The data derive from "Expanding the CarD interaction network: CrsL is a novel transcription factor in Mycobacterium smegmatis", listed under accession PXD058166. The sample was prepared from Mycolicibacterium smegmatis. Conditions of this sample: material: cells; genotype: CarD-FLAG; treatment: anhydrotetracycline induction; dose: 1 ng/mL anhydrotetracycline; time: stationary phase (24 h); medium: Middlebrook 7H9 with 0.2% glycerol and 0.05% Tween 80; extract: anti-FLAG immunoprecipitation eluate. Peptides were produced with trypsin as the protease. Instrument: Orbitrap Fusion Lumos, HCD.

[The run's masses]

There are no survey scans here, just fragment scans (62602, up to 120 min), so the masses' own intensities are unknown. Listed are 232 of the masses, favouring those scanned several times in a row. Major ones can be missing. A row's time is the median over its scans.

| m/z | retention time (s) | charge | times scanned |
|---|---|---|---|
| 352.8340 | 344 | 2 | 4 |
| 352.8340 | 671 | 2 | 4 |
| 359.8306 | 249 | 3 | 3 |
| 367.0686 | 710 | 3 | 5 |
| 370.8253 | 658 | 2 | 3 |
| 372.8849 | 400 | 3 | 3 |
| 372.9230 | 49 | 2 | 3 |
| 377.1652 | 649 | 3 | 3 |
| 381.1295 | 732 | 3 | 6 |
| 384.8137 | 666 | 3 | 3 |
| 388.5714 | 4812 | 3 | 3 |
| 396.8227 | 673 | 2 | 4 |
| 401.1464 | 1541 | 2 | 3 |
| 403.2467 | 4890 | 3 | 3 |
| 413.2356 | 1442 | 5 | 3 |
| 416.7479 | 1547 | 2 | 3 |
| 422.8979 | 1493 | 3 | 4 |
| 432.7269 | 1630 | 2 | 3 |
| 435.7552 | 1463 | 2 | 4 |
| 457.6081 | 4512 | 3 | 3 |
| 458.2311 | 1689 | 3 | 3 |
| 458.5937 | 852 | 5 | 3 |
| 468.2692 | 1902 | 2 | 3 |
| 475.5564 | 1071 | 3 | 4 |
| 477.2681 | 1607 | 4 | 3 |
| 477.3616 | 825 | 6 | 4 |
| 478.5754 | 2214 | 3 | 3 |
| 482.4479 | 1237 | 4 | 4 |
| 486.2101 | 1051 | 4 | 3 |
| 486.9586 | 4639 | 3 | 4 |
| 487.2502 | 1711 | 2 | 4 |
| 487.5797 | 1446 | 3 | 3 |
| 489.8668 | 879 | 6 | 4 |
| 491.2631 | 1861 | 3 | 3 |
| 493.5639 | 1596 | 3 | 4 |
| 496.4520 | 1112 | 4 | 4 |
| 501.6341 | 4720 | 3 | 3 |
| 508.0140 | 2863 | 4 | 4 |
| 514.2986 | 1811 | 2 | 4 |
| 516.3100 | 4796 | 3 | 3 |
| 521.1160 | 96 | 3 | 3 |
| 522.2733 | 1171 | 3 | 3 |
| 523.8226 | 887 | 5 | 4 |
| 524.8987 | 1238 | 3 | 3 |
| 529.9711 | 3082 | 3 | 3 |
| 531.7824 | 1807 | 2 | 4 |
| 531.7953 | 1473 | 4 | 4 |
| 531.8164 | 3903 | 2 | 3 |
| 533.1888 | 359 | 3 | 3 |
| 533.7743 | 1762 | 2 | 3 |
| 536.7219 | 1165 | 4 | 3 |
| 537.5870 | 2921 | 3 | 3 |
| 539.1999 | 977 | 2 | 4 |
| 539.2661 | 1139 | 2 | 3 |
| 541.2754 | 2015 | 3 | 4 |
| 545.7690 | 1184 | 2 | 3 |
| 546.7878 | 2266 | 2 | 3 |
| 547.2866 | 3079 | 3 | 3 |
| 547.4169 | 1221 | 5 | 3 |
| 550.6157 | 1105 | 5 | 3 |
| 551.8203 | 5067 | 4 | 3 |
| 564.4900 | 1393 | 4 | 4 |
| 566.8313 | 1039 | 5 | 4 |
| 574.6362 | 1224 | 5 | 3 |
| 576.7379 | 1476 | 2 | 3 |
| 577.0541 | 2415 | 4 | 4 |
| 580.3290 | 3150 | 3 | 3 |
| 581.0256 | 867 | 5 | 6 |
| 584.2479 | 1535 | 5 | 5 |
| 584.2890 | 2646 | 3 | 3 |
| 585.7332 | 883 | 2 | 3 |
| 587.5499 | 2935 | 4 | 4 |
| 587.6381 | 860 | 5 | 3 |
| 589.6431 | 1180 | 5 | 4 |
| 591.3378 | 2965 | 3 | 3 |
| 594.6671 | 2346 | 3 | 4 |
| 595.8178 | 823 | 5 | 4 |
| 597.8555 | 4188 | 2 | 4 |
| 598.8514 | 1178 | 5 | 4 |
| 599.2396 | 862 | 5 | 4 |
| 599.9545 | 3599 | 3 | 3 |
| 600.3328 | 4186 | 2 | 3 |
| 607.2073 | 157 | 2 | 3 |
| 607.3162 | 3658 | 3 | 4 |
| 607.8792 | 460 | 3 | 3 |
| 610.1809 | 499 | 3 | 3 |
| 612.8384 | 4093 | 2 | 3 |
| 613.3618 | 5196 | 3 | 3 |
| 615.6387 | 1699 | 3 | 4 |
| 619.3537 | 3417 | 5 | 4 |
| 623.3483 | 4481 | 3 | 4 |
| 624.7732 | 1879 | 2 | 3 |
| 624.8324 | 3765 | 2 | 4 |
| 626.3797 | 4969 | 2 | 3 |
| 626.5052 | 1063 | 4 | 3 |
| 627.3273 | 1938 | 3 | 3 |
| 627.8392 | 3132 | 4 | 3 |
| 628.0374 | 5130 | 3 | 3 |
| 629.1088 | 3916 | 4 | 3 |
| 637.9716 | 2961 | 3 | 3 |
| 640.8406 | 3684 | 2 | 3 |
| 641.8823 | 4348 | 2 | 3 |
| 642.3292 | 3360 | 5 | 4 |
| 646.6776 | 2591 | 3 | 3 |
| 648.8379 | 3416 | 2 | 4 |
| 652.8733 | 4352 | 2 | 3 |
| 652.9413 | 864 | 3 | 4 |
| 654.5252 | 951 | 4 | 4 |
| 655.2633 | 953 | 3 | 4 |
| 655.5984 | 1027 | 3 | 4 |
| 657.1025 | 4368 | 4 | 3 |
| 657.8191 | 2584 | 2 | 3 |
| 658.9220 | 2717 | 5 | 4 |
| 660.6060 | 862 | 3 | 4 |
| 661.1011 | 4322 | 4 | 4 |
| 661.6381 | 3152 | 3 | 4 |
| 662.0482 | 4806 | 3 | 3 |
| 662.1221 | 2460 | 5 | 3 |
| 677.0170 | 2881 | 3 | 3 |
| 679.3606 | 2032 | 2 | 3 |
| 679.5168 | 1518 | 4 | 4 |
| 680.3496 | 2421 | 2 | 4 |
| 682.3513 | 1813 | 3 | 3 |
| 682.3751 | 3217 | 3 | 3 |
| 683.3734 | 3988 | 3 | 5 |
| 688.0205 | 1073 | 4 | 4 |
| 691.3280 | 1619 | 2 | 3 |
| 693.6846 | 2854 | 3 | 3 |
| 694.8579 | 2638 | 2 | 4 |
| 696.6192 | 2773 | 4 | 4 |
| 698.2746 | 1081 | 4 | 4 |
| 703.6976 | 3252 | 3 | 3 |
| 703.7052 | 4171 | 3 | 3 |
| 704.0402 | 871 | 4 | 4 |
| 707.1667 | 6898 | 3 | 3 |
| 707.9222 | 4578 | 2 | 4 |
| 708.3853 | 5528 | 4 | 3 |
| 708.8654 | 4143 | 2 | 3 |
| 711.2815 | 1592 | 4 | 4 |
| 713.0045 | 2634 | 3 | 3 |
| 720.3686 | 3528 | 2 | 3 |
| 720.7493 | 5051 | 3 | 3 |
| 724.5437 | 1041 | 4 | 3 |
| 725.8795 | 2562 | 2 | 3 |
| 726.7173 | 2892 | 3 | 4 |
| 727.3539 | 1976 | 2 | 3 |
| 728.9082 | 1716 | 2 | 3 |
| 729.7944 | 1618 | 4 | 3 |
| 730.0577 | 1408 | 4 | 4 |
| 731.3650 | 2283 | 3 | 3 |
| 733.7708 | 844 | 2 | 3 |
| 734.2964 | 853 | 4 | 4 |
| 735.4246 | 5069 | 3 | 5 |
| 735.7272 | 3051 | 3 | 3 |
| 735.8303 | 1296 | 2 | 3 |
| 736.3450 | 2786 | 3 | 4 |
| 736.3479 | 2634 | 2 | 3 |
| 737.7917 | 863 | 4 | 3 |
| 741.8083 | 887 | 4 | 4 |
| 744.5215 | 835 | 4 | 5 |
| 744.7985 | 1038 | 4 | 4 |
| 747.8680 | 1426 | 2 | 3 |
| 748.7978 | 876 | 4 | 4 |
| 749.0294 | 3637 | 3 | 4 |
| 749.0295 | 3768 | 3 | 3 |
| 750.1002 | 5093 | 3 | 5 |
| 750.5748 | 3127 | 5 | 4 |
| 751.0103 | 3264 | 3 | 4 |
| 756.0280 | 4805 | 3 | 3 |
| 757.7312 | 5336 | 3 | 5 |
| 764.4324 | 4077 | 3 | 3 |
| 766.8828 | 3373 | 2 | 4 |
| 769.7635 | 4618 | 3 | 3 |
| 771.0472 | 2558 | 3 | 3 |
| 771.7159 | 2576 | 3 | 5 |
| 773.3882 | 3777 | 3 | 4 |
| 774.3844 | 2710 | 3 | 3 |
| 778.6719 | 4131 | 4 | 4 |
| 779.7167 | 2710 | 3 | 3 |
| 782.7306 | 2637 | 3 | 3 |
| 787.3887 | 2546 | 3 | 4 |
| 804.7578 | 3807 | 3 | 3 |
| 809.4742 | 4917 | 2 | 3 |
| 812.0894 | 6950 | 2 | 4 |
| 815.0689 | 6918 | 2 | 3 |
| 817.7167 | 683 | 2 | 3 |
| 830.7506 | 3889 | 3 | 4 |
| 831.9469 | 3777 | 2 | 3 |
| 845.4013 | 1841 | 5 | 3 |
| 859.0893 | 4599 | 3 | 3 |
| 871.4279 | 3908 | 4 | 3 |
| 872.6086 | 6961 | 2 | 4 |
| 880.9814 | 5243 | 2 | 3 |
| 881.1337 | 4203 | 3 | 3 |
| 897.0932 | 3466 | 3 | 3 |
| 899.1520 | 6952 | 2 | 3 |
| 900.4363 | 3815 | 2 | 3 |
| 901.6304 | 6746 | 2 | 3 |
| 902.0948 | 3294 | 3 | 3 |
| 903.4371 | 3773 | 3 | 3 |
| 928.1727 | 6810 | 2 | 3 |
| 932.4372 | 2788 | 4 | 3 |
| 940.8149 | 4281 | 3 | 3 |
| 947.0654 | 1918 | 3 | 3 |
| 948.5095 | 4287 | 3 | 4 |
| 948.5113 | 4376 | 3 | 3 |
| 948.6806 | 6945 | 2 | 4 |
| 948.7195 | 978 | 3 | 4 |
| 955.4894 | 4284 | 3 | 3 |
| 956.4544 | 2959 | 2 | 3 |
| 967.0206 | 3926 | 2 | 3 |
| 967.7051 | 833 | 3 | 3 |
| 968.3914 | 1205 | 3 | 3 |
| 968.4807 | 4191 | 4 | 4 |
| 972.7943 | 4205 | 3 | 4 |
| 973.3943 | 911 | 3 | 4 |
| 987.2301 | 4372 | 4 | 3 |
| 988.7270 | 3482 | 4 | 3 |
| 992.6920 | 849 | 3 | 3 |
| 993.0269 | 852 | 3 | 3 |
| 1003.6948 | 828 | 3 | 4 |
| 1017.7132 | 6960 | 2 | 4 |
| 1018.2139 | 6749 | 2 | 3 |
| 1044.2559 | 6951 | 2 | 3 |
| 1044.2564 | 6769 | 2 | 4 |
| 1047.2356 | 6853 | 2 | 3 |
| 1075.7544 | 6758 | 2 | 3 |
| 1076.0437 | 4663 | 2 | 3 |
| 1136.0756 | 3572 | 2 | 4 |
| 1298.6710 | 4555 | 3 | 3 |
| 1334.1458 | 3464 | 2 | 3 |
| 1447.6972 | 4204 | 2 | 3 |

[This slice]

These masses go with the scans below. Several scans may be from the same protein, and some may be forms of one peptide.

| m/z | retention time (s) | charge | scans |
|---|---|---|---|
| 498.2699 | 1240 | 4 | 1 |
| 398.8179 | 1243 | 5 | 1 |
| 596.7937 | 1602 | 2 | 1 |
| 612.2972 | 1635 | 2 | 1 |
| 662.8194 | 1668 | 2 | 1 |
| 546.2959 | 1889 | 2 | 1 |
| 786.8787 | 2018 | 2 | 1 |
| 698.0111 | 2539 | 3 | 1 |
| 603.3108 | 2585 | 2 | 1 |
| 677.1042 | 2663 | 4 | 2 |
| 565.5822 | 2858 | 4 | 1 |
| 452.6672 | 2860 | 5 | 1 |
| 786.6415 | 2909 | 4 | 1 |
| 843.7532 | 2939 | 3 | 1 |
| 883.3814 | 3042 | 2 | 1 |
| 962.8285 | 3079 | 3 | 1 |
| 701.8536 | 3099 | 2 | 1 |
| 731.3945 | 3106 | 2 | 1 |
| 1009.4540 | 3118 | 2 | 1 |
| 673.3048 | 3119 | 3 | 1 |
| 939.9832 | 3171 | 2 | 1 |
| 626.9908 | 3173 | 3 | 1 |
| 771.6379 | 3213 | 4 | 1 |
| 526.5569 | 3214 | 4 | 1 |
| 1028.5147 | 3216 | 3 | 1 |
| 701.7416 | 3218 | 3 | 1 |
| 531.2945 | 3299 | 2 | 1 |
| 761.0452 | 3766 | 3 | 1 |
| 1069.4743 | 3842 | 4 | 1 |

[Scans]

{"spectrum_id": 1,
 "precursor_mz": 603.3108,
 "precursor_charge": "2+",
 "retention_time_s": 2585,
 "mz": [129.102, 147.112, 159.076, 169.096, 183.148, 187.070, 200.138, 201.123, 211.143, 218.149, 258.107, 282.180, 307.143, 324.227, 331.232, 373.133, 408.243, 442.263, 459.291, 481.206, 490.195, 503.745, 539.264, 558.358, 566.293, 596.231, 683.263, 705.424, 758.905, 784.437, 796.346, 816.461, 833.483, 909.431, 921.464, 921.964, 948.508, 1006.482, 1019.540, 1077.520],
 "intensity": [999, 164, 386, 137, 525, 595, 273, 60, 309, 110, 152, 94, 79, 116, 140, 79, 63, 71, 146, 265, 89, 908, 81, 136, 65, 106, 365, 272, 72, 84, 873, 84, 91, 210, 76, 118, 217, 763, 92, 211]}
Top hit: DAADQFVQLAK
Reliability: confident, 99%
Also possible: none
Protein: Uncharacterized protein (MSMEG_2820, A0QW60)
Matched peaks: y1-H2O = 129.10, y1 = 147.11, a2 = 159.08, b2 = 187.07, y2-H2O = 200.14, y2-NH3 = 201.12, y2 = 218.15, b3 = 258.11, y3 = 331.23, b4 = 373.13, y4-NH3 = 442.26, y4 = 459.29, y5 = 558.36, y6 = 705.42, y7-NH3 = 816.46, y7 = 833.48, y8 = 948.51, y9 = 1019.54

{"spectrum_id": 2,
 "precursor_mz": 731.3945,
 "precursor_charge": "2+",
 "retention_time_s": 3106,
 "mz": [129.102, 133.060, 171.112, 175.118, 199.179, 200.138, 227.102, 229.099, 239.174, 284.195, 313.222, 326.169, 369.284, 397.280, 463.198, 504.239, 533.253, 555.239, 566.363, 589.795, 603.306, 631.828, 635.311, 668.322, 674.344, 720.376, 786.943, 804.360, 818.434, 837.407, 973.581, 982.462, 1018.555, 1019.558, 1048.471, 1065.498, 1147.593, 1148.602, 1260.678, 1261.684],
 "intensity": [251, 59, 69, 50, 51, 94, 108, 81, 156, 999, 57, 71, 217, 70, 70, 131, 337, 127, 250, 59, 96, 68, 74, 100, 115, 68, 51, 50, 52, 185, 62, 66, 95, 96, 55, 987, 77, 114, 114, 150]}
Top hit: LGLLPMYAVNQDK
Reliability: confident, 99%
Also possible: none
Protein: Riboflavin biosynthesis protein RibBA (ribAB, I7GAE8)
Matched peaks: y1-H2O = 129.10, b2 = 171.11, PM internal = 229.10, b3 = 284.20, a4 = 369.28, b4 = 397.28, PMYA internal = 463.20, y4 = 504.24, y9²⁺ = 533.25, y10²⁺ = 589.80, y5 = 603.31, y6 = 674.34, y7 = 837.41, y9-NH3 = 1048.47, y9 = 1065.50

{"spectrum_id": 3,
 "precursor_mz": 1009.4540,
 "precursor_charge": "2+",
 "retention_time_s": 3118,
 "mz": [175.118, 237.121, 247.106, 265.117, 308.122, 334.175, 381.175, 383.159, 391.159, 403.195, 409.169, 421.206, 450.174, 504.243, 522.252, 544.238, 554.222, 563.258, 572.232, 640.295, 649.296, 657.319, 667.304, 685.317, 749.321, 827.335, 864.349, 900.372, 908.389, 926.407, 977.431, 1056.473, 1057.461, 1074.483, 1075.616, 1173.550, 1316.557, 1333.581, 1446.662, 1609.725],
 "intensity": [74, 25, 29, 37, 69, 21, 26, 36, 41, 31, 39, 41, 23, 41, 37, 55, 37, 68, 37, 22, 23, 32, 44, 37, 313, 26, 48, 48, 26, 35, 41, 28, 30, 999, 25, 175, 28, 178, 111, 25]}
Top hit: YTSGYLC(cam)VPLDGEIC(cam)DR
Reliability: confident, 99%
Also possible: none
Protein: Riboflavin biosynthesis protein RibBA (ribAB, I7GAE8)
Matched peaks: y1 = 175.12, a2 = 237.12, b2-H2O = 247.11, b2 = 265.12, SGY internal = 308.12, GYL internal = 334.18, a4 = 381.18, b4-H2O = 391.16, b4 = 409.17, SGYL internal = 421.21, y3 = 450.17, a5 = 544.24, b5-H2O = 554.22, y4 = 563.26, b5 = 572.23, a6 = 657.32, b6 = 685.32, y6 = 749.32, b7-H2O = 827.34, y7 = 864.35, b8-H2O = 926.41, y8 = 977.43, y9-H2O = 1056.47, y9-NH3 = 1057.46, y9 = 1074.48, y10 = 1173.55, y11-NH3 = 1316.56, y11 = 1333.58, y12 = 1446.66, y13 = 1609.73

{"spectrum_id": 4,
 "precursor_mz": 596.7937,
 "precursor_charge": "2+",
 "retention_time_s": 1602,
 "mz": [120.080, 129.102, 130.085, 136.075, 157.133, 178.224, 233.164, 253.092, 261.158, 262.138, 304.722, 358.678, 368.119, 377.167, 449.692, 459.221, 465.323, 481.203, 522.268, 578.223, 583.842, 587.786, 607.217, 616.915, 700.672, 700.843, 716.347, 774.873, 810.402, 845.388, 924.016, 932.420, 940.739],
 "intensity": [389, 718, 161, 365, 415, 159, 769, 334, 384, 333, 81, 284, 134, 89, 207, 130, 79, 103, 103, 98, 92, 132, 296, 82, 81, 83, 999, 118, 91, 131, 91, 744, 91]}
Top hit: FLSEPNAVC(cam)R
Reliability: probable, 90%
Also possible: none
Protein: Uncharacterized protein (MSMEG_2820, A0QW60)
Matched peaks: immonium F = 120.08, a2 = 233.16, b2 = 261.16, y6²⁺ = 358.68, b4-H2O = 459.22, p-H2O²⁺ = 587.79, y6 = 716.35, y7 = 845.39, y8 = 932.42

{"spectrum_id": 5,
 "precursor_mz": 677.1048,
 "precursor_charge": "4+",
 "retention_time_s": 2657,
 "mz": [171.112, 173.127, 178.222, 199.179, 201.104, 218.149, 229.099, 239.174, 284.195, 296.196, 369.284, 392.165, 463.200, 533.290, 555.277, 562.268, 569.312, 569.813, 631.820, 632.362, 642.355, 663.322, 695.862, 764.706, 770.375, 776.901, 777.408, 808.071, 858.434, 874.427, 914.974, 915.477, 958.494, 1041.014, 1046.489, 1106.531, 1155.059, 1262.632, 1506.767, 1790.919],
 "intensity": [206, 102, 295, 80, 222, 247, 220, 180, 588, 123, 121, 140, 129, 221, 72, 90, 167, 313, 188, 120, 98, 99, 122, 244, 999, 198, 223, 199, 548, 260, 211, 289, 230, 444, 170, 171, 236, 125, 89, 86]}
Against scan 2, the neutral mass is about 1243.62 Da heavier. Shared peaks include scan 2's b2 and b3. Moved by the same mass, divided by the ion's charge: that scan's y9²⁺ to 1155.06 (y21²⁺ here).
Top hit: LGLLPMYAVNQDKHGTAYTVTVDAK
Reliability: probable, 90%
Also possible: none
Protein: Riboflavin biosynthesis protein RibBA (ribAB, I7GAE8)
Matched peaks: b2 = 171.11, PM-CO internal = 201.10, y2 = 218.15, PM internal = 229.10, b3 = 284.20, PMY internal = 392.17, PMYA internal = 463.20, y5 = 533.29, PMYAV internal = 562.27, y12²⁺ = 631.82, y6 = 632.36, y13²⁺ = 695.86, y21³⁺ = 770.38, y22³⁺ = 808.07, y16²⁺ = 874.43, y19²⁺ = 1041.01, y20²⁺ = 1106.53, y21²⁺ = 1155.06, y12 = 1262.63

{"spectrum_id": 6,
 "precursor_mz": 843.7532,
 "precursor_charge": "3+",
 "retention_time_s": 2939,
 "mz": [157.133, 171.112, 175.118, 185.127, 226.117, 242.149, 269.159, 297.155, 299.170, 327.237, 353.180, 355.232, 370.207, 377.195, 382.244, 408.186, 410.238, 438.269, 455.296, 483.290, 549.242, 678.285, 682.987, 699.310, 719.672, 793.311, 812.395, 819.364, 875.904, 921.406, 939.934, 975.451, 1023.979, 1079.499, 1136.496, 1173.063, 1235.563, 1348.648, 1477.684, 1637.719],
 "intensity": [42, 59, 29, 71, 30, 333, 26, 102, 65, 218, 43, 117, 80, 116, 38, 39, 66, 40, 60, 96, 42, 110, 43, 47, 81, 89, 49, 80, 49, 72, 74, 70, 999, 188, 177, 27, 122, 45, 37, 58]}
Top hit: LAGLQPAGAIC(cam)EIVSQKDEGDMAR
Reliability: confident, 99%
Also possible: none
Protein: Riboflavin biosynthesis protein RibBA (ribAB, I7GAE8)
Matched peaks: a2 = 157.13, GL internal = 171.11, y1 = 175.12, b2 = 185.13, QP internal = 226.12, b3 = 242.15, QPA internal = 297.16, GLQ internal = 299.17, a4 = 327.24, b4 = 355.23, AGLQ internal = 370.21, y3 = 377.20, LQPA internal = 410.24, a5 = 455.30, b5 = 483.29, y5 = 549.24, y6 = 678.29, y7 = 793.31, y14²⁺ = 819.36, y15²⁺ = 875.90, y8 = 921.41, y17²⁺ = 939.93, y18²⁺ = 975.45, y19²⁺ = 1023.98, y20-NH3²⁺ = 1079.50, y10 = 1136.50, y22²⁺ = 1173.06, y11 = 1235.56, y12 = 1348.65, y13 = 1477.68, y14 = 1637.72

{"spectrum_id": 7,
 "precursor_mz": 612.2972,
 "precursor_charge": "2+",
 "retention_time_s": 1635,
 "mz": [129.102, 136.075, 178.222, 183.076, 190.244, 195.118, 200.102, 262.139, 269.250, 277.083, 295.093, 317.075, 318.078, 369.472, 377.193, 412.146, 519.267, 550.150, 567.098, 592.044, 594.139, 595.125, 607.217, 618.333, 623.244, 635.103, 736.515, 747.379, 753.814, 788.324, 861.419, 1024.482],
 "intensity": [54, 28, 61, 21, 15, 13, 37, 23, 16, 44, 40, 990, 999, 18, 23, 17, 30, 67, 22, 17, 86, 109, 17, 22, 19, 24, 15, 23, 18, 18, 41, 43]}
Top hit: AQYNEVAAAMR
Reliability: probable, 90%
Also possible: none
Protein: Uncharacterized protein (MSMEG_2820, A0QW60)
Matched peaks: immonium Y = 136.08, b2-NH3 = 183.08, b2 = 200.10, y3 = 377.19, y5 = 519.27, y6 = 618.33, y7 = 747.38, y8 = 861.42, y9 = 1024.48

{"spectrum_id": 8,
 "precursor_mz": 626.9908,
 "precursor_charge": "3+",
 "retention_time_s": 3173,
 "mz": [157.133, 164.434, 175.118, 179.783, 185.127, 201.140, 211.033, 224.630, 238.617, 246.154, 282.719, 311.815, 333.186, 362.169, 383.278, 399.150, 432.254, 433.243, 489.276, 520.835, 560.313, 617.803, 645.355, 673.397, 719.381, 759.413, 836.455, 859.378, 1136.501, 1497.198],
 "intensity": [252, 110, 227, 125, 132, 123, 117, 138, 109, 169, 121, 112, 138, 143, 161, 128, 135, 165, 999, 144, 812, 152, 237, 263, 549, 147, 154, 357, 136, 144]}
Top hit: ALPTYVPADDYLAGVSAR
Reliability: confident, 99%
Also possible: none
Protein: Uncharacterized protein (MSMEG_2820, A0QW60)
Matched peaks: a2 = 157.13, y1 = 175.12, b2 = 185.13, y2 = 246.15, y3 = 333.19, PTY internal = 362.17, PADD internal = 399.15, y4 = 432.25, y5 = 489.28, y6 = 560.31, y12²⁺ = 617.80, b6 = 645.36, y7 = 673.40, y8 = 836.46

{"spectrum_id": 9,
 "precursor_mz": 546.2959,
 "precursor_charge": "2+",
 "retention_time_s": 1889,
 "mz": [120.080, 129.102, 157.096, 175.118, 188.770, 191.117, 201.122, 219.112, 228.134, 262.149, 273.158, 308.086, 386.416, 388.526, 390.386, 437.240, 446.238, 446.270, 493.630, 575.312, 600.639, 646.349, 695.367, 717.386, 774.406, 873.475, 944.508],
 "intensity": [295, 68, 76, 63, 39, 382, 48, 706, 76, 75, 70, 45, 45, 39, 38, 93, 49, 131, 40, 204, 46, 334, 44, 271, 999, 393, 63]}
Top hit: FAVGAAEAISR
Reliability: confident, 99%
Also possible: none
Protein: Uncharacterized protein (MSMEG_2820, A0QW60)
Matched peaks: immonium F = 120.08, VG-CO internal = 129.10, VG internal = 157.10, y1 = 175.12, a2 = 191.12, IS internal = 201.12, b2 = 219.11, AVG internal = 228.13, y2 = 262.15, y9²⁺ = 437.24, b5 = 446.24, y4 = 446.27, y5 = 575.31, y6 = 646.35, y7 = 717.39, y8 = 774.41, y9 = 873.48, y10 = 944.51

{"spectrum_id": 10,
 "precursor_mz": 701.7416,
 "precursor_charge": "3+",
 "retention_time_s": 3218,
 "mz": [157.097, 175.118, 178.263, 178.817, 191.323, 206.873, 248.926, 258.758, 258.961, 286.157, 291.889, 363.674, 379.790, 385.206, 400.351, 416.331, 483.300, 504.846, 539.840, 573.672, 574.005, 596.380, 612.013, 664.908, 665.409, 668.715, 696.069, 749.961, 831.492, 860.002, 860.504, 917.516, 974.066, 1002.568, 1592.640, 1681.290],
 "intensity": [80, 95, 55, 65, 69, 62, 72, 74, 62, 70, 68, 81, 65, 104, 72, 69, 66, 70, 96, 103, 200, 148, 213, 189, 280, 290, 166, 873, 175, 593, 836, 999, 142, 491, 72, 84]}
Top hit: VGLDGYGLHIIERVPLPVR
Reliability: confident, 99%
Also possible: none
Protein: Riboflavin biosynthesis protein RibBA (ribAB, I7GAE8)
Matched peaks: b2 = 157.10, y1 = 175.12, b4 = 385.21, y8²⁺ = 483.30, y9²⁺ = 539.84, y10²⁺ = 596.38, y16³⁺ = 612.01, y11²⁺ = 664.91, y11²⁺ 13C = 665.41, y18³⁺ = 668.72, y13²⁺ = 749.96, y14²⁺ = 831.49, y15²⁺ = 860.00, y15²⁺ 13C = 860.50, y16²⁺ = 917.52, y17²⁺ = 974.07, y18²⁺ = 1002.57

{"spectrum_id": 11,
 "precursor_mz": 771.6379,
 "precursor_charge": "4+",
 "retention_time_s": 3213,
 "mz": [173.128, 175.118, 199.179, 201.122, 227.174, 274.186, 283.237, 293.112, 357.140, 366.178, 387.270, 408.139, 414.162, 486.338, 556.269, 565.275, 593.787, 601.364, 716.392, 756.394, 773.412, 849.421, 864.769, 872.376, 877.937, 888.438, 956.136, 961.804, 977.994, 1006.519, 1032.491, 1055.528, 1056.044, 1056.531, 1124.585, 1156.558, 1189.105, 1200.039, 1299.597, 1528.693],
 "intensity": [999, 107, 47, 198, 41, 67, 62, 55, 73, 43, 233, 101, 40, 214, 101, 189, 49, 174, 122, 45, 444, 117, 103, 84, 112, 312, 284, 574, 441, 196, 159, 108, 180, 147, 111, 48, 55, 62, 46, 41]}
Top hit: SIYEDVEHVALVRGEISGPGSDGDDVLVR
Reliability: confident, 99%
Also possible: none
Protein: Riboflavin biosynthesis protein RibBA (ribAB, I7GAE8)
Matched peaks: a2 = 173.13, y1 = 175.12, b2 = 201.12, y2 = 274.19, YE internal = 293.11, PGSD internal = 357.14, VEH internal = 366.18, y3 = 387.27, YED internal = 408.14, PGSDG internal = 414.16, y4 = 486.34, y11-H2O²⁺ = 556.27, y11²⁺ = 565.28, y12²⁺ = 593.79, y5 = 601.36, y6 = 716.39, b13²⁺ = 756.39, y7 = 773.41, b15²⁺ = 849.42, y8 = 888.44, y27³⁺ = 961.80, b18²⁺ = 977.99, y20²⁺ = 1006.52, y10 = 1032.49, y21²⁺ = 1056.04, y22²⁺ = 1124.59, y23²⁺ = 1189.11, b25²⁺ = 1299.60

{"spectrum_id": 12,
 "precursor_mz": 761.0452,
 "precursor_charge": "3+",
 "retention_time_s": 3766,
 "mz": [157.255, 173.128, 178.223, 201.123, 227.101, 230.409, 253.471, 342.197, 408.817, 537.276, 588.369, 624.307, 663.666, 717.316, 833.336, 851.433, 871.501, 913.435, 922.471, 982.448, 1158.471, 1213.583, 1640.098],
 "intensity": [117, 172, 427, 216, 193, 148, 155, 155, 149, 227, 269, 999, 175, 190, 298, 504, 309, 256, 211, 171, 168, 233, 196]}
Top hit: SLGNSSGNPVLADFANLSAQYR
Reliability: probable, 90%
Also possible: none
Protein: Uncharacterized protein (MSMEG_2820, A0QW60)
Matched peaks: a2 = 173.13, b2 = 201.12, y4 = 537.28, y5 = 624.31, b8 = 717.32, y7 = 851.43, b10 = 913.44, y8 = 922.47

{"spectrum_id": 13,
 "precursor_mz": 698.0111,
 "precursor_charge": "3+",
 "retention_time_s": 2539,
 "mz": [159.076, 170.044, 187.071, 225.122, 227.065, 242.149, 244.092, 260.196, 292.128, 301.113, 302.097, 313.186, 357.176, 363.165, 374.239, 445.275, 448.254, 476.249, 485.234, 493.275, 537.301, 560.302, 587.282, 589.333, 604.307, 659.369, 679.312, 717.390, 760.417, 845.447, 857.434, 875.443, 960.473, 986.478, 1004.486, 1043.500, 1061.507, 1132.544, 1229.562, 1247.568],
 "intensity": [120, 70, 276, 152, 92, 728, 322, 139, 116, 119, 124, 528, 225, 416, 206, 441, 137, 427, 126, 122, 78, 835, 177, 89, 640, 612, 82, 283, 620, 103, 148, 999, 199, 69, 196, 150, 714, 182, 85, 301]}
Top hit: LQAYQLQDAGEDTVDANLK
Reliability: confident, 99%
Also possible: none
Protein: Riboflavin biosynthesis protein RibBA (ribAB, I7GAE8)
Matched peaks: DA-CO internal = 159.08, DA internal = 187.07, b2-NH3 = 225.12, b2 = 242.15, QD internal = 244.09, y2 = 260.20, YQ internal = 292.13, DAN internal = 301.11, GED internal = 302.10, b3 = 313.19, LQD internal = 357.18, QAY internal = 363.17, y3 = 374.24, y4 = 445.28, a4 = 448.25, b4 = 476.25, QLQD internal = 485.23, y5 = 560.30, b5-NH3 = 587.28, b5 = 604.31, y6 = 659.37, y13-H2O²⁺ = 679.31, b6 = 717.39, y7 = 760.42, b7 = 845.45, y8-H2O = 857.43, y8 = 875.44, b8 = 960.47, y9-H2O = 986.48, y9 = 1004.49, y10-H2O = 1043.50, y10 = 1061.51, y11 = 1132.54, y12-H2O = 1229.56, y12 = 1247.57

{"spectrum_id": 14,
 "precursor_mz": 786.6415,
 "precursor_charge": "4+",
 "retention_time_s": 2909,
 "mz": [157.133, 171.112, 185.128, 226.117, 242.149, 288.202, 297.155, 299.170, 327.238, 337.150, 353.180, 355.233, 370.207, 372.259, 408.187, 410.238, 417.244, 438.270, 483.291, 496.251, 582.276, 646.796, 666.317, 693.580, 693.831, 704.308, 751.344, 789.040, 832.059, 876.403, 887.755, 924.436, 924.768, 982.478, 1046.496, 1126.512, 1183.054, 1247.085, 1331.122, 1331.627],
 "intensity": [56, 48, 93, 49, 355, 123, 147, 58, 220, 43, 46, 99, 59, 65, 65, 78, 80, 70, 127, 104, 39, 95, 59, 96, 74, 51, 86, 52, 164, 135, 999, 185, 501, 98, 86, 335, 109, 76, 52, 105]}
Relative to scan 6, this peptide measures about 614.30 Da heavier. The peaks in common include scan 6's b2, b3, b4 and b5. Moved by the same mass, divided by the ion's charge: scan 6's y14²⁺ to 1126.51 (y19²⁺ here), y15²⁺ to 1183.05 (y20²⁺ here), y17²⁺ to 1247.09 (y22²⁺ here), y19²⁺ to 1331.12 (y24²⁺ here).
Top hit: LAGLQPAGAIC(cam)EIVSQKDEGDMARTDELR
Reliability: confident, 99%
Also possible: none
Protein: Riboflavin biosynthesis protein RibBA (ribAB, I7GAE8)
Matched peaks: a2 = 157.13, GL internal = 171.11, b2 = 185.13, QP internal = 226.12, b3 = 242.15, y2 = 288.20, QPA internal = 297.16, GLQ internal = 299.17, a4 = 327.24, b4 = 355.23, AGLQ internal = 370.21, LQPA internal = 410.24, y3 = 417.24, b5 = 483.29, y8²⁺ = 496.25, y10²⁺ = 582.28, y11²⁺ = 646.80, y12²⁺ = 704.31, y19³⁺ = 751.34, y20³⁺ = 789.04, y24³⁺ = 887.76, y18²⁺ = 1046.50, y19²⁺ = 1126.51, y20²⁺ = 1183.05, y22²⁺ = 1247.09, y24²⁺ = 1331.12, y24²⁺ 13C = 1331.63

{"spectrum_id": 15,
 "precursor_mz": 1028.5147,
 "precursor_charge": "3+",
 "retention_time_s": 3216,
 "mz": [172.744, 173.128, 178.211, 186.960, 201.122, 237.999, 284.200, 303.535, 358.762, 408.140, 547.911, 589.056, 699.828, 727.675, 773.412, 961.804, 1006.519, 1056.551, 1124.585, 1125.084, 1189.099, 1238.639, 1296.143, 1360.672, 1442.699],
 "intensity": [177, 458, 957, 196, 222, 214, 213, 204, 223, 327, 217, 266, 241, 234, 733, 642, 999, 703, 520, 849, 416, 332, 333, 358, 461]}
Same neutral mass as scan 11, in a different charge state and at about the same time. Recurring here: scan 11's b2, y7, y20²⁺, y22²⁺, y23²⁺ and y27³⁺.
Top hit: SIYEDVEHVALVRGEISGPGSDGDDVLVR
Reliability: probable, 90%
Also possible: none
Protein: Riboflavin biosynthesis protein RibBA (ribAB, I7GAE8)
Matched peaks: a2 = 173.13, b2 = 201.12, YED internal = 408.14, y7 = 773.41, y27³⁺ = 961.80, y20²⁺ = 1006.52, y22²⁺ = 1124.59, y22²⁺ 13C = 1125.08, y23²⁺ = 1189.10, y24²⁺ = 1238.64, y25²⁺ = 1296.14, y26²⁺ = 1360.67

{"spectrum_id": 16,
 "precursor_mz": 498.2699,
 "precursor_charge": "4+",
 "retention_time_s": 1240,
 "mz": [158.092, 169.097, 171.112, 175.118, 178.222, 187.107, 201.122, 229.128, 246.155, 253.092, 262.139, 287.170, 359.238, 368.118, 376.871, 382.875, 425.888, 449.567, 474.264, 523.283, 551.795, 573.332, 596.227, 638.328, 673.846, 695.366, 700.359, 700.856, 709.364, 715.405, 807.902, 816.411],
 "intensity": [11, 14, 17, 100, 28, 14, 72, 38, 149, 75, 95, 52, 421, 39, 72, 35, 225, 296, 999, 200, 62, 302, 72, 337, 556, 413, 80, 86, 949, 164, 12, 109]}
Top hit: DGGVLRRPGHTEAAVDLAR
Reliability: confident, 99%
Also possible: none
Protein: Riboflavin biosynthesis protein RibBA (ribAB, I7GAE8)
Matched peaks: y1-NH3 = 158.09, AV internal = 171.11, y1 = 175.12, y2-NH3 = 229.13, y2 = 246.16, y5²⁺ = 287.17, y3 = 359.24, b11³⁺ = 382.88, b12³⁺ = 425.89, b13³⁺ = 449.57, y4 = 474.26, b10²⁺ = 523.28, y5 = 573.33, b12²⁺ = 638.33, b13²⁺ = 673.85, b14-H2O²⁺ = 700.36, b14-NH3²⁺ = 700.86, b14²⁺ = 709.36, y7 = 715.41, b16-NH3²⁺ = 807.90, b16²⁺ = 816.41

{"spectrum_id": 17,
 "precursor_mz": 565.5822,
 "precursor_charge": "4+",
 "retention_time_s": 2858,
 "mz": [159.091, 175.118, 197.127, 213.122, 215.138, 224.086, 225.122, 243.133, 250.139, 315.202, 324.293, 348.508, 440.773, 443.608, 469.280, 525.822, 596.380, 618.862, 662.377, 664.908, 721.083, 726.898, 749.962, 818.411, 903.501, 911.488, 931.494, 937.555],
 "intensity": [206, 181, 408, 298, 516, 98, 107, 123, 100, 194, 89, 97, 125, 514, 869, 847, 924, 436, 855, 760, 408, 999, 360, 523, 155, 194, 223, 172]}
Compared with scan 10, the neutral mass is about 156.10 Da heavier. Recurring here: that scan's y1, y10²⁺, y11²⁺ and y13²⁺.
Top hit: RVGLDGYGLHIIERVPLPVR
Reliability: probable, 90%
Also possible: none
Protein: Riboflavin biosynthesis protein RibBA (ribAB, I7GAE8)
Matched peaks: y1 = 175.12, y11³⁺ = 443.61, y10²⁺ = 596.38, y11²⁺ = 664.91, y13²⁺ = 749.96, b8 = 818.41, a9 = 903.50, b9 = 931.49

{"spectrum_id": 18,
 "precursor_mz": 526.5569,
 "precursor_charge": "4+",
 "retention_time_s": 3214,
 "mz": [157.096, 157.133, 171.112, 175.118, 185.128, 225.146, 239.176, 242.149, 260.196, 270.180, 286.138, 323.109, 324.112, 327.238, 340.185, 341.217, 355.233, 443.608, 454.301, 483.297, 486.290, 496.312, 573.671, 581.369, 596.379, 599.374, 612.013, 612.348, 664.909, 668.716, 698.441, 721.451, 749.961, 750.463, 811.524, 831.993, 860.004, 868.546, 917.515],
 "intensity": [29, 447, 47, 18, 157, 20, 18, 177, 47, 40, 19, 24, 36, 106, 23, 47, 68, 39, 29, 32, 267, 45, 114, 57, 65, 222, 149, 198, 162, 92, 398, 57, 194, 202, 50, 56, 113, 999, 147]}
The same neutral mass as scan 10, in a different charge state and at about the same time. Recurring here: scan 10's y8²⁺, y10²⁺, y11²⁺, y13²⁺, y15²⁺, y16²⁺, y16³⁺ and y18³⁺.
Top hit: VGLDGYGLHIIERVPLPVR
Reliability: confident, 99%
Also possible: none
Protein: Riboflavin biosynthesis protein RibBA (ribAB, I7GAE8)
Matched peaks: b2 = 157.10, y1 = 175.12, b3 = 270.18, GLD internal = 286.14, y11³⁺ = 443.61, y8²⁺ = 483.30, y15³⁺ = 573.67, y5 = 581.37, y10²⁺ = 596.38, y16³⁺ = 612.01, y16³⁺ 13C = 612.35, y11²⁺ = 664.91, y18³⁺ = 668.72, y12²⁺ = 721.45, y13²⁺ = 749.96, y13²⁺ 13C = 750.46, y15²⁺ = 860.00, y16²⁺ = 917.52
Further peaks fit a co-eluting peptide: AIGLVLPELK (2+, m/z 526.84): b2 = 185.13, b3 = 242.15, y2 = 260.20, b4 = 355.23, b5 = 454.30, y4 = 486.29, y5 = 599.37, y6 = 698.44, y7 = 811.52, y8 = 868.55

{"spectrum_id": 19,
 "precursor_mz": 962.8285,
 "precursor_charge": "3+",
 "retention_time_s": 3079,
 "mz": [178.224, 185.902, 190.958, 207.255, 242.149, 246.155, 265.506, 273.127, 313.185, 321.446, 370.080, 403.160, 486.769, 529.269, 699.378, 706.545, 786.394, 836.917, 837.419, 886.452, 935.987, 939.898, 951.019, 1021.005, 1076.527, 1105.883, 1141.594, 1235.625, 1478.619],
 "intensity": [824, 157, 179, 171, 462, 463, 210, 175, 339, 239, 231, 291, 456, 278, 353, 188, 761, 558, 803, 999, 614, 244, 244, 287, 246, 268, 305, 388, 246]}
Top hit: LQAYQLQDAGEDTVDANLKLGLPADAR at M+1
Reliability: probable, 90%
Also possible: none
Protein: Riboflavin biosynthesis protein RibBA (ribAB, I7GAE8)
Matched peaks: b2 = 242.15, y2 = 246.16, b3 = 313.19, y5 = 529.27, y7 = 699.38, y20²⁺ = 1021.01, y21-NH3²⁺ = 1076.53

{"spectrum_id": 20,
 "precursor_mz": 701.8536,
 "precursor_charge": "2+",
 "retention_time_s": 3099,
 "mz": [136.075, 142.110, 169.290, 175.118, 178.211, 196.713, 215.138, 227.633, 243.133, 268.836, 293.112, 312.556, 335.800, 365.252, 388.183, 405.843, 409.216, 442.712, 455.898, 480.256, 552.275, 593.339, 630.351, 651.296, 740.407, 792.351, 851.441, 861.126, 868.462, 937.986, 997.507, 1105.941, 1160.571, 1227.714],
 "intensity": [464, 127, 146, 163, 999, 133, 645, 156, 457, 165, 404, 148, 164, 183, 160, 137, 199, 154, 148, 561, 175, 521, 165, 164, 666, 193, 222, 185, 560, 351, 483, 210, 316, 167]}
Top hit: EIYEQFIAYAR
Reliability: confident, 99%
Also possible: none
Protein: Uncharacterized protein (MSMEG_2820, A0QW60)
Matched peaks: immonium Y = 136.08, y1 = 175.12, a2 = 215.14, b2 = 243.13, YE internal = 293.11, b3-H2O = 388.18, y3 = 409.22, y4 = 480.26, y5 = 593.34, y6 = 740.41, b6-H2O = 792.35, y7-NH3 = 851.44, y7 = 868.46, y8 = 997.51, y9 = 1160.57

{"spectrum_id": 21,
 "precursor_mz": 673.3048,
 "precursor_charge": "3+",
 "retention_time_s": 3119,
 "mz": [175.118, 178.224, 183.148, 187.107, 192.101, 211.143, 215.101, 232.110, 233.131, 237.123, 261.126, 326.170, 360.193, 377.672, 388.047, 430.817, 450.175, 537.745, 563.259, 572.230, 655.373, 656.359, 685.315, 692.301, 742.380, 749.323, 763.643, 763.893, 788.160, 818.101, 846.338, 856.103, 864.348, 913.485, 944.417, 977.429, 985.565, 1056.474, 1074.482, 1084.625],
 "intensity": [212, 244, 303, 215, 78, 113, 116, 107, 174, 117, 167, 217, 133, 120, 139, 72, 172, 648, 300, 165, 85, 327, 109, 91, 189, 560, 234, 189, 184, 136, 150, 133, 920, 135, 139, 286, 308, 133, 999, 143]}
The same neutral mass as scan 3, at another charge and at about the same time. Shared peaks include scan 3's b6, y1, y3, y4, y6, y7, y8 and y9.
Top hit: YTSGYLC(cam)VPLDGEIC(cam)DR
Reliability: confident, 99%
Also possible: none
Protein: Riboflavin biosynthesis protein RibBA (ribAB, I7GAE8)
Matched peaks: y1 = 175.12, PL-CO internal = 183.15, PL internal = 211.14, a2 = 237.12, PLD internal = 326.17, y3 = 450.18, y9²⁺ = 537.75, y4 = 563.26, b5 = 572.23, b6 = 685.32, y5 = 692.30, y6 = 749.32, y7-H2O = 846.34, y7 = 864.35, b8 = 944.42, y8 = 977.43, y9-H2O = 1056.47, y9 = 1074.48

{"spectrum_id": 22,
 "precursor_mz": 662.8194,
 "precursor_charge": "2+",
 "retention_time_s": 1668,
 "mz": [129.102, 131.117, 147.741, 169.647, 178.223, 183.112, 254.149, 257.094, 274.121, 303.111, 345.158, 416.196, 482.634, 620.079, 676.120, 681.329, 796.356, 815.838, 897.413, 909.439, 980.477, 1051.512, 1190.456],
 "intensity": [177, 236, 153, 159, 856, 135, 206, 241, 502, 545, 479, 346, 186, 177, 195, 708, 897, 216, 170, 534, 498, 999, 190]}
Top hit: IC(cam)AAIDYGSAGAR
Reliability: probable, 90%
Also possible: none
Protein: Uncharacterized protein (MSMEG_2820, A0QW60)
Matched peaks: b2 = 274.12, C(cam)AA internal = 303.11, b3 = 345.16, b4 = 416.20, y7 = 681.33, y8 = 796.36, y9 = 909.44, y10 = 980.48, y11 = 1051.51

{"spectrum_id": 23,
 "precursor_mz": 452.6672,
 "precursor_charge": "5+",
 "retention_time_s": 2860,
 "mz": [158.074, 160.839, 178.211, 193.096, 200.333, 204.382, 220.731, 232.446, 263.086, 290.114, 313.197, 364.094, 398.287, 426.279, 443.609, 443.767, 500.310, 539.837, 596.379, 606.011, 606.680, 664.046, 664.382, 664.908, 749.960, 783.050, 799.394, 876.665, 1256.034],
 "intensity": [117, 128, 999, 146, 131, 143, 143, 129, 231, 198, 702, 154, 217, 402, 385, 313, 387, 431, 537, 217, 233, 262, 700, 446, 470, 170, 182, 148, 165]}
The same neutral mass as scan 17, at another charge and at about the same time. The peaks in common include that scan's y10²⁺, y11²⁺, y11³⁺ and y13²⁺.
Top hit: RVGLDGYGLHIIERVPLPVR
Reliability: probable, 90%
Also possible: none
Protein: Riboflavin biosynthesis protein RibBA (ribAB, I7GAE8)
Matched peaks: b3 = 313.20, a4 = 398.29, b4 = 426.28, y11³⁺ = 443.61, y13³⁺ = 500.31, y9²⁺ = 539.84, y10²⁺ = 596.38, y11²⁺ = 664.91, y13²⁺ = 749.96

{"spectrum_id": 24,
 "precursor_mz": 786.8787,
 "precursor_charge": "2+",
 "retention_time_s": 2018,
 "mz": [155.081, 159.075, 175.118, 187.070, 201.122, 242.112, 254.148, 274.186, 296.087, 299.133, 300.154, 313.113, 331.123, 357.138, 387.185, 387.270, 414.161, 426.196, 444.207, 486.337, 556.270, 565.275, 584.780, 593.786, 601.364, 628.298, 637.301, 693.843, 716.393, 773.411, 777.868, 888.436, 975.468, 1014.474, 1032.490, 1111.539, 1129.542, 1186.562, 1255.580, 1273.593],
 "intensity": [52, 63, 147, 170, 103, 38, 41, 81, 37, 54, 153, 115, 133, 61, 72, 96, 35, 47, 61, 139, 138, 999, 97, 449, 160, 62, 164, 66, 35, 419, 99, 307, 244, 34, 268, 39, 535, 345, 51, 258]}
Against scan 11, the neutral mass is about 1510.78 Da lighter. Recurring here: that scan's y4, y5, y6, y7, y8, y10, y11²⁺ and y12²⁺.
Top hit: GEISGPGSDGDDVLVR
Reliability: confident, 99%
Also possible: none
Protein: Riboflavin biosynthesis protein RibBA (ribAB, I7GAE8)
Matched peaks: GP internal = 155.08, a2 = 159.08, y1 = 175.12, b2 = 187.07, IS internal = 201.12, SGP internal = 242.11, y2 = 274.19, SGPG internal = 299.13, b3 = 300.15, PGSD internal = 357.14, b4 = 387.19, y3 = 387.27, PGSDG internal = 414.16, b5-H2O = 426.20, b5 = 444.21, y4 = 486.34, y11-H2O²⁺ = 556.27, y11²⁺ = 565.28, y12-H2O²⁺ = 584.78, y12²⁺ = 593.79, y5 = 601.36, y13-H2O²⁺ = 628.30, y13²⁺ = 637.30, y14²⁺ = 693.84, y6 = 716.39, y7 = 773.41, p-H2O²⁺ = 777.87, y8 = 888.44, y9 = 975.47, y10-H2O = 1014.47, y10 = 1032.49, y11-H2O = 1111.54, y11 = 1129.54, y12 = 1186.56, y13-H2O = 1255.58, y13 = 1273.59

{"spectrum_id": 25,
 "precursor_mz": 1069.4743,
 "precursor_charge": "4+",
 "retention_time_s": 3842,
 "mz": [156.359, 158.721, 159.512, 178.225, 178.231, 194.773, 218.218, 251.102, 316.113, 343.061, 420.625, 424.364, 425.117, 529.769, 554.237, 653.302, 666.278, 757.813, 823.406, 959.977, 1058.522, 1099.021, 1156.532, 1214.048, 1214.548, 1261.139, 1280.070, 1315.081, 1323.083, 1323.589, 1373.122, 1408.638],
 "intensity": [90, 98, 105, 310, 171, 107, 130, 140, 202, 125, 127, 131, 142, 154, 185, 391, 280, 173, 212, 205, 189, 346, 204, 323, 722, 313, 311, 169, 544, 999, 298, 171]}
Top hit: MGHDLVGLDDYDEAVSMDDYDEAVYLLGDRRPTESGGAQ
Reliability: probable, 90%
Also possible: none
Protein: Riboflavin biosynthesis protein RibBA (ribAB, I7GAE8)
Matched peaks: DEA internal = 316.11, y10²⁺ = 529.77, b5 = 554.24, b6 = 653.30, b12²⁺ = 666.28, b8 = 823.41, y18²⁺ = 959.98, y10 = 1058.52, y20²⁺ = 1099.02, y21²⁺ = 1156.53, y22²⁺ = 1214.05, y22²⁺ 13C = 1214.55, y24²⁺ = 1323.08, y24²⁺ 13C = 1323.59

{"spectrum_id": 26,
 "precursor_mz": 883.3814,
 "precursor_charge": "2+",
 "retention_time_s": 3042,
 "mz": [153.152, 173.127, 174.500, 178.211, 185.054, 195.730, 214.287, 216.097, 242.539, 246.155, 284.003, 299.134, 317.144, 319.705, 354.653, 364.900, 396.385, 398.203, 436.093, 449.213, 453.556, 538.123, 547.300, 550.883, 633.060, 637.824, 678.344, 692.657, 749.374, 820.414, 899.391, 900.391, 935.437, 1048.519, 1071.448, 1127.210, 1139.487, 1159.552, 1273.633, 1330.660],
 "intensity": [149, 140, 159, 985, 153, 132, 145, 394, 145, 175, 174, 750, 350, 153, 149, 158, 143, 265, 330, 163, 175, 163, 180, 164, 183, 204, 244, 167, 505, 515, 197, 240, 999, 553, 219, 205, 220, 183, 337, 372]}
Top hit: C(cam)DC(cam)GPQLDAAMAMVAR
Reliability: confident, 99%
Also possible: none
Protein: Riboflavin biosynthesis protein RibBA (ribAB, I7GAE8)
Matched peaks: y2 = 246.16, b3 = 436.09, y5 = 547.30, y6 = 678.34, y7 = 749.37, y8 = 820.41, y9 = 935.44, y10 = 1048.52, y11-NH3 = 1159.55, y12 = 1273.63, y13 = 1330.66

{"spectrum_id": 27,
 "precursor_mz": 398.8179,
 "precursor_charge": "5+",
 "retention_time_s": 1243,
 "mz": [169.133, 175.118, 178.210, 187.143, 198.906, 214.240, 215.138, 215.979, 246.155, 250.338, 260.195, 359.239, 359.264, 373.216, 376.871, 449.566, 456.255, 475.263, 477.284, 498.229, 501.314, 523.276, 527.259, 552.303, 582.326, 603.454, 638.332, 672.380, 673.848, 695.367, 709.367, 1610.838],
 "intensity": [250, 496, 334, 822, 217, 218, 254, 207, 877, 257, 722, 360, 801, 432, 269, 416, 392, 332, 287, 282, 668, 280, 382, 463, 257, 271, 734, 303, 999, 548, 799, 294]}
The same neutral mass as scan 16, at another charge and at about the same time. The peaks in common include scan 16's b12²⁺, b13²⁺, b13³⁺, b14²⁺, y1, y2 and y3.
Top hit: DGGVLRRPGHTEAAVDLAR
Reliability: probable, 90%
Also possible: none
Protein: Riboflavin biosynthesis protein RibBA (ribAB, I7GAE8)
Matched peaks: y1 = 175.12, y2 = 246.16, y3 = 359.24, b13³⁺ = 449.57, y4-H2O = 456.26, b12²⁺ = 638.33, b13²⁺ = 673.85, b14²⁺ = 709.37

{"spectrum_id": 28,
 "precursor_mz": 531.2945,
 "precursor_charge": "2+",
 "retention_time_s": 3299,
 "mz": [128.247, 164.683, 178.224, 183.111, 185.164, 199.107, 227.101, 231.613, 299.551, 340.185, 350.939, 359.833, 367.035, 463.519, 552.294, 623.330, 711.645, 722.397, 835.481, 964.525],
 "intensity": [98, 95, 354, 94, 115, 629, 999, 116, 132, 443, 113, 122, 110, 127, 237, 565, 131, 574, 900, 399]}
Top hit: PELVAFMVR
Reliability: confident, 99%
Also possible: none
Protein: Riboflavin biosynthesis protein RibBA (ribAB, I7GAE8)
Matched peaks: a2 = 199.11, b2 = 227.10, b3 = 340.19, y4 = 552.29, y5 = 623.33, y6 = 722.40, y7 = 835.48, y8 = 964.53

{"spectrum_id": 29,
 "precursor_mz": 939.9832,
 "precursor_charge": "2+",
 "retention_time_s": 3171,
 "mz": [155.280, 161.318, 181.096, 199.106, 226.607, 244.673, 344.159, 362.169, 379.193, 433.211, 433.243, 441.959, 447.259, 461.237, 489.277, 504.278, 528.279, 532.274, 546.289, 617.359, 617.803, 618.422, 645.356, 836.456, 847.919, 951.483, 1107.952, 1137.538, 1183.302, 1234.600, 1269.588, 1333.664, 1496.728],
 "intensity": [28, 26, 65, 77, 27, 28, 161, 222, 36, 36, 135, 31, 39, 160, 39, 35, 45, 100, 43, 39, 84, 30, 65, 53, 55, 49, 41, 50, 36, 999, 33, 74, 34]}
Same neutral mass as scan 8, in a different charge state and at about the same time. Shared peaks include that scan's b6, y5, y8 and y12²⁺.
Top hit: ALPTYVPADDYLAGVSAR
Reliability: probable, 90%
Also possible: none
Protein: Uncharacterized protein (MSMEG_2820, A0QW60)
Matched peaks: PT-H2O internal = 181.10, PT internal = 199.11, PTY-H2O internal = 344.16, PTY internal = 362.17, PTYV internal = 461.24, y5 = 489.28, b5-H2O = 528.28, b5 = 546.29, a6 = 617.36, y12²⁺ = 617.80, b6 = 645.36, y8 = 836.46, y16²⁺ = 847.92, y9 = 951.48, y11 = 1137.54, y12 = 1234.60, y13 = 1333.66, y14 = 1496.73

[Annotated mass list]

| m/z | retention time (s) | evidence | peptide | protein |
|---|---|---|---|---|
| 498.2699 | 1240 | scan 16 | DGGVLRRPGHTEAAVDLAR | ribAB |
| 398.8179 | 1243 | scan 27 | DGGVLRRPGHTEAAVDLAR | ribAB |
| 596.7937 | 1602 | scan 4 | FLSEPNAVC(cam)R | Uncharacterized protein (A0QW60) |
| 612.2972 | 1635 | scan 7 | AQYNEVAAAMR | Uncharacterized protein (A0QW60) |
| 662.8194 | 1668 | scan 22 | IC(cam)AAIDYGSAGAR | Uncharacterized protein (A0QW60) |
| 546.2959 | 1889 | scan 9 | FAVGAAEAISR | Uncharacterized protein (A0QW60) |
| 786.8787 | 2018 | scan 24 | GEISGPGSDGDDVLVR | ribAB |
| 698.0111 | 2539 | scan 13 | LQAYQLQDAGEDTVDANLK | ribAB |
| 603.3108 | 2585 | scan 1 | DAADQFVQLAK | Uncharacterized protein (A0QW60) |
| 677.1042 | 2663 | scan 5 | LGLLPMYAVNQDKHGTAYTVTVDAK | ribAB |
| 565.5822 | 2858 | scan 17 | RVGLDGYGLHIIERVPLPVR | ribAB |
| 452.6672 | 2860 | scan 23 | RVGLDGYGLHIIERVPLPVR | ribAB |
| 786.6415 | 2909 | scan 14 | LAGLQPAGAIC(cam)EIVSQKDEGDMARTDELR | ribAB |
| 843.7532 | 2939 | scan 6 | LAGLQPAGAIC(cam)EIVSQKDEGDMAR | ribAB |
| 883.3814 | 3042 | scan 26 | C(cam)DC(cam)GPQLDAAMAMVAR | ribAB |
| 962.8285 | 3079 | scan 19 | LQAYQLQDAGEDTVDANLKLGLPADAR at M+1 | ribAB |
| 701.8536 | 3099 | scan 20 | EIYEQFIAYAR | Uncharacterized protein (A0QW60) |
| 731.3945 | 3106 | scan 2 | LGLLPMYAVNQDK | ribAB |
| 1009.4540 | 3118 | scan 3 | YTSGYLC(cam)VPLDGEIC(cam)DR | ribAB |
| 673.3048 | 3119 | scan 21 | YTSGYLC(cam)VPLDGEIC(cam)DR | ribAB |
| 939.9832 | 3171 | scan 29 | ALPTYVPADDYLAGVSAR | Uncharacterized protein (A0QW60) |
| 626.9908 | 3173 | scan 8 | ALPTYVPADDYLAGVSAR | Uncharacterized protein (A0QW60) |
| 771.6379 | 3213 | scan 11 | SIYEDVEHVALVRGEISGPGSDGDDVLVR | ribAB |
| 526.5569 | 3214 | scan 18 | VGLDGYGLHIIERVPLPVR | ribAB |
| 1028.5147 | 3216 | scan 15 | SIYEDVEHVALVRGEISGPGSDGDDVLVR | ribAB |
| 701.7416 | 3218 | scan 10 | VGLDGYGLHIIERVPLPVR | ribAB |
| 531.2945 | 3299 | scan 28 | PELVAFMVR | ribAB |
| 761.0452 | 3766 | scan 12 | SLGNSSGNPVLADFANLSAQYR | Uncharacterized protein (A0QW60) |
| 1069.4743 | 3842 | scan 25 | MGHDLVGLDDYDEAVSMDDYDEAVYLLGDRRPTESGGAQ | ribAB |

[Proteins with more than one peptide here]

- Scans 1, 4, 7, 8, 9, 12, 20, 22 and 29: 8 peptides of Uncharacterized protein (MSMEG_2820, A0QW60). These scans cover residues 163-184, 193-203, 222-245, 270-279, 331-352 and 358-375 of its 389 residues.
- Scans 2, 3, 5, 6, 10, 11, 13, 14, 15, 16, 17, 18, 19, 21, 23, 24, 25, 26, 27 and 28: 15 peptides of Riboflavin biosynthesis protein RibBA (ribAB, I7GAE8). These scans cover residues 43-93, 135-182, 231-259, 275-290, 313-339, 366-385 and 401-439 of its 439 residues.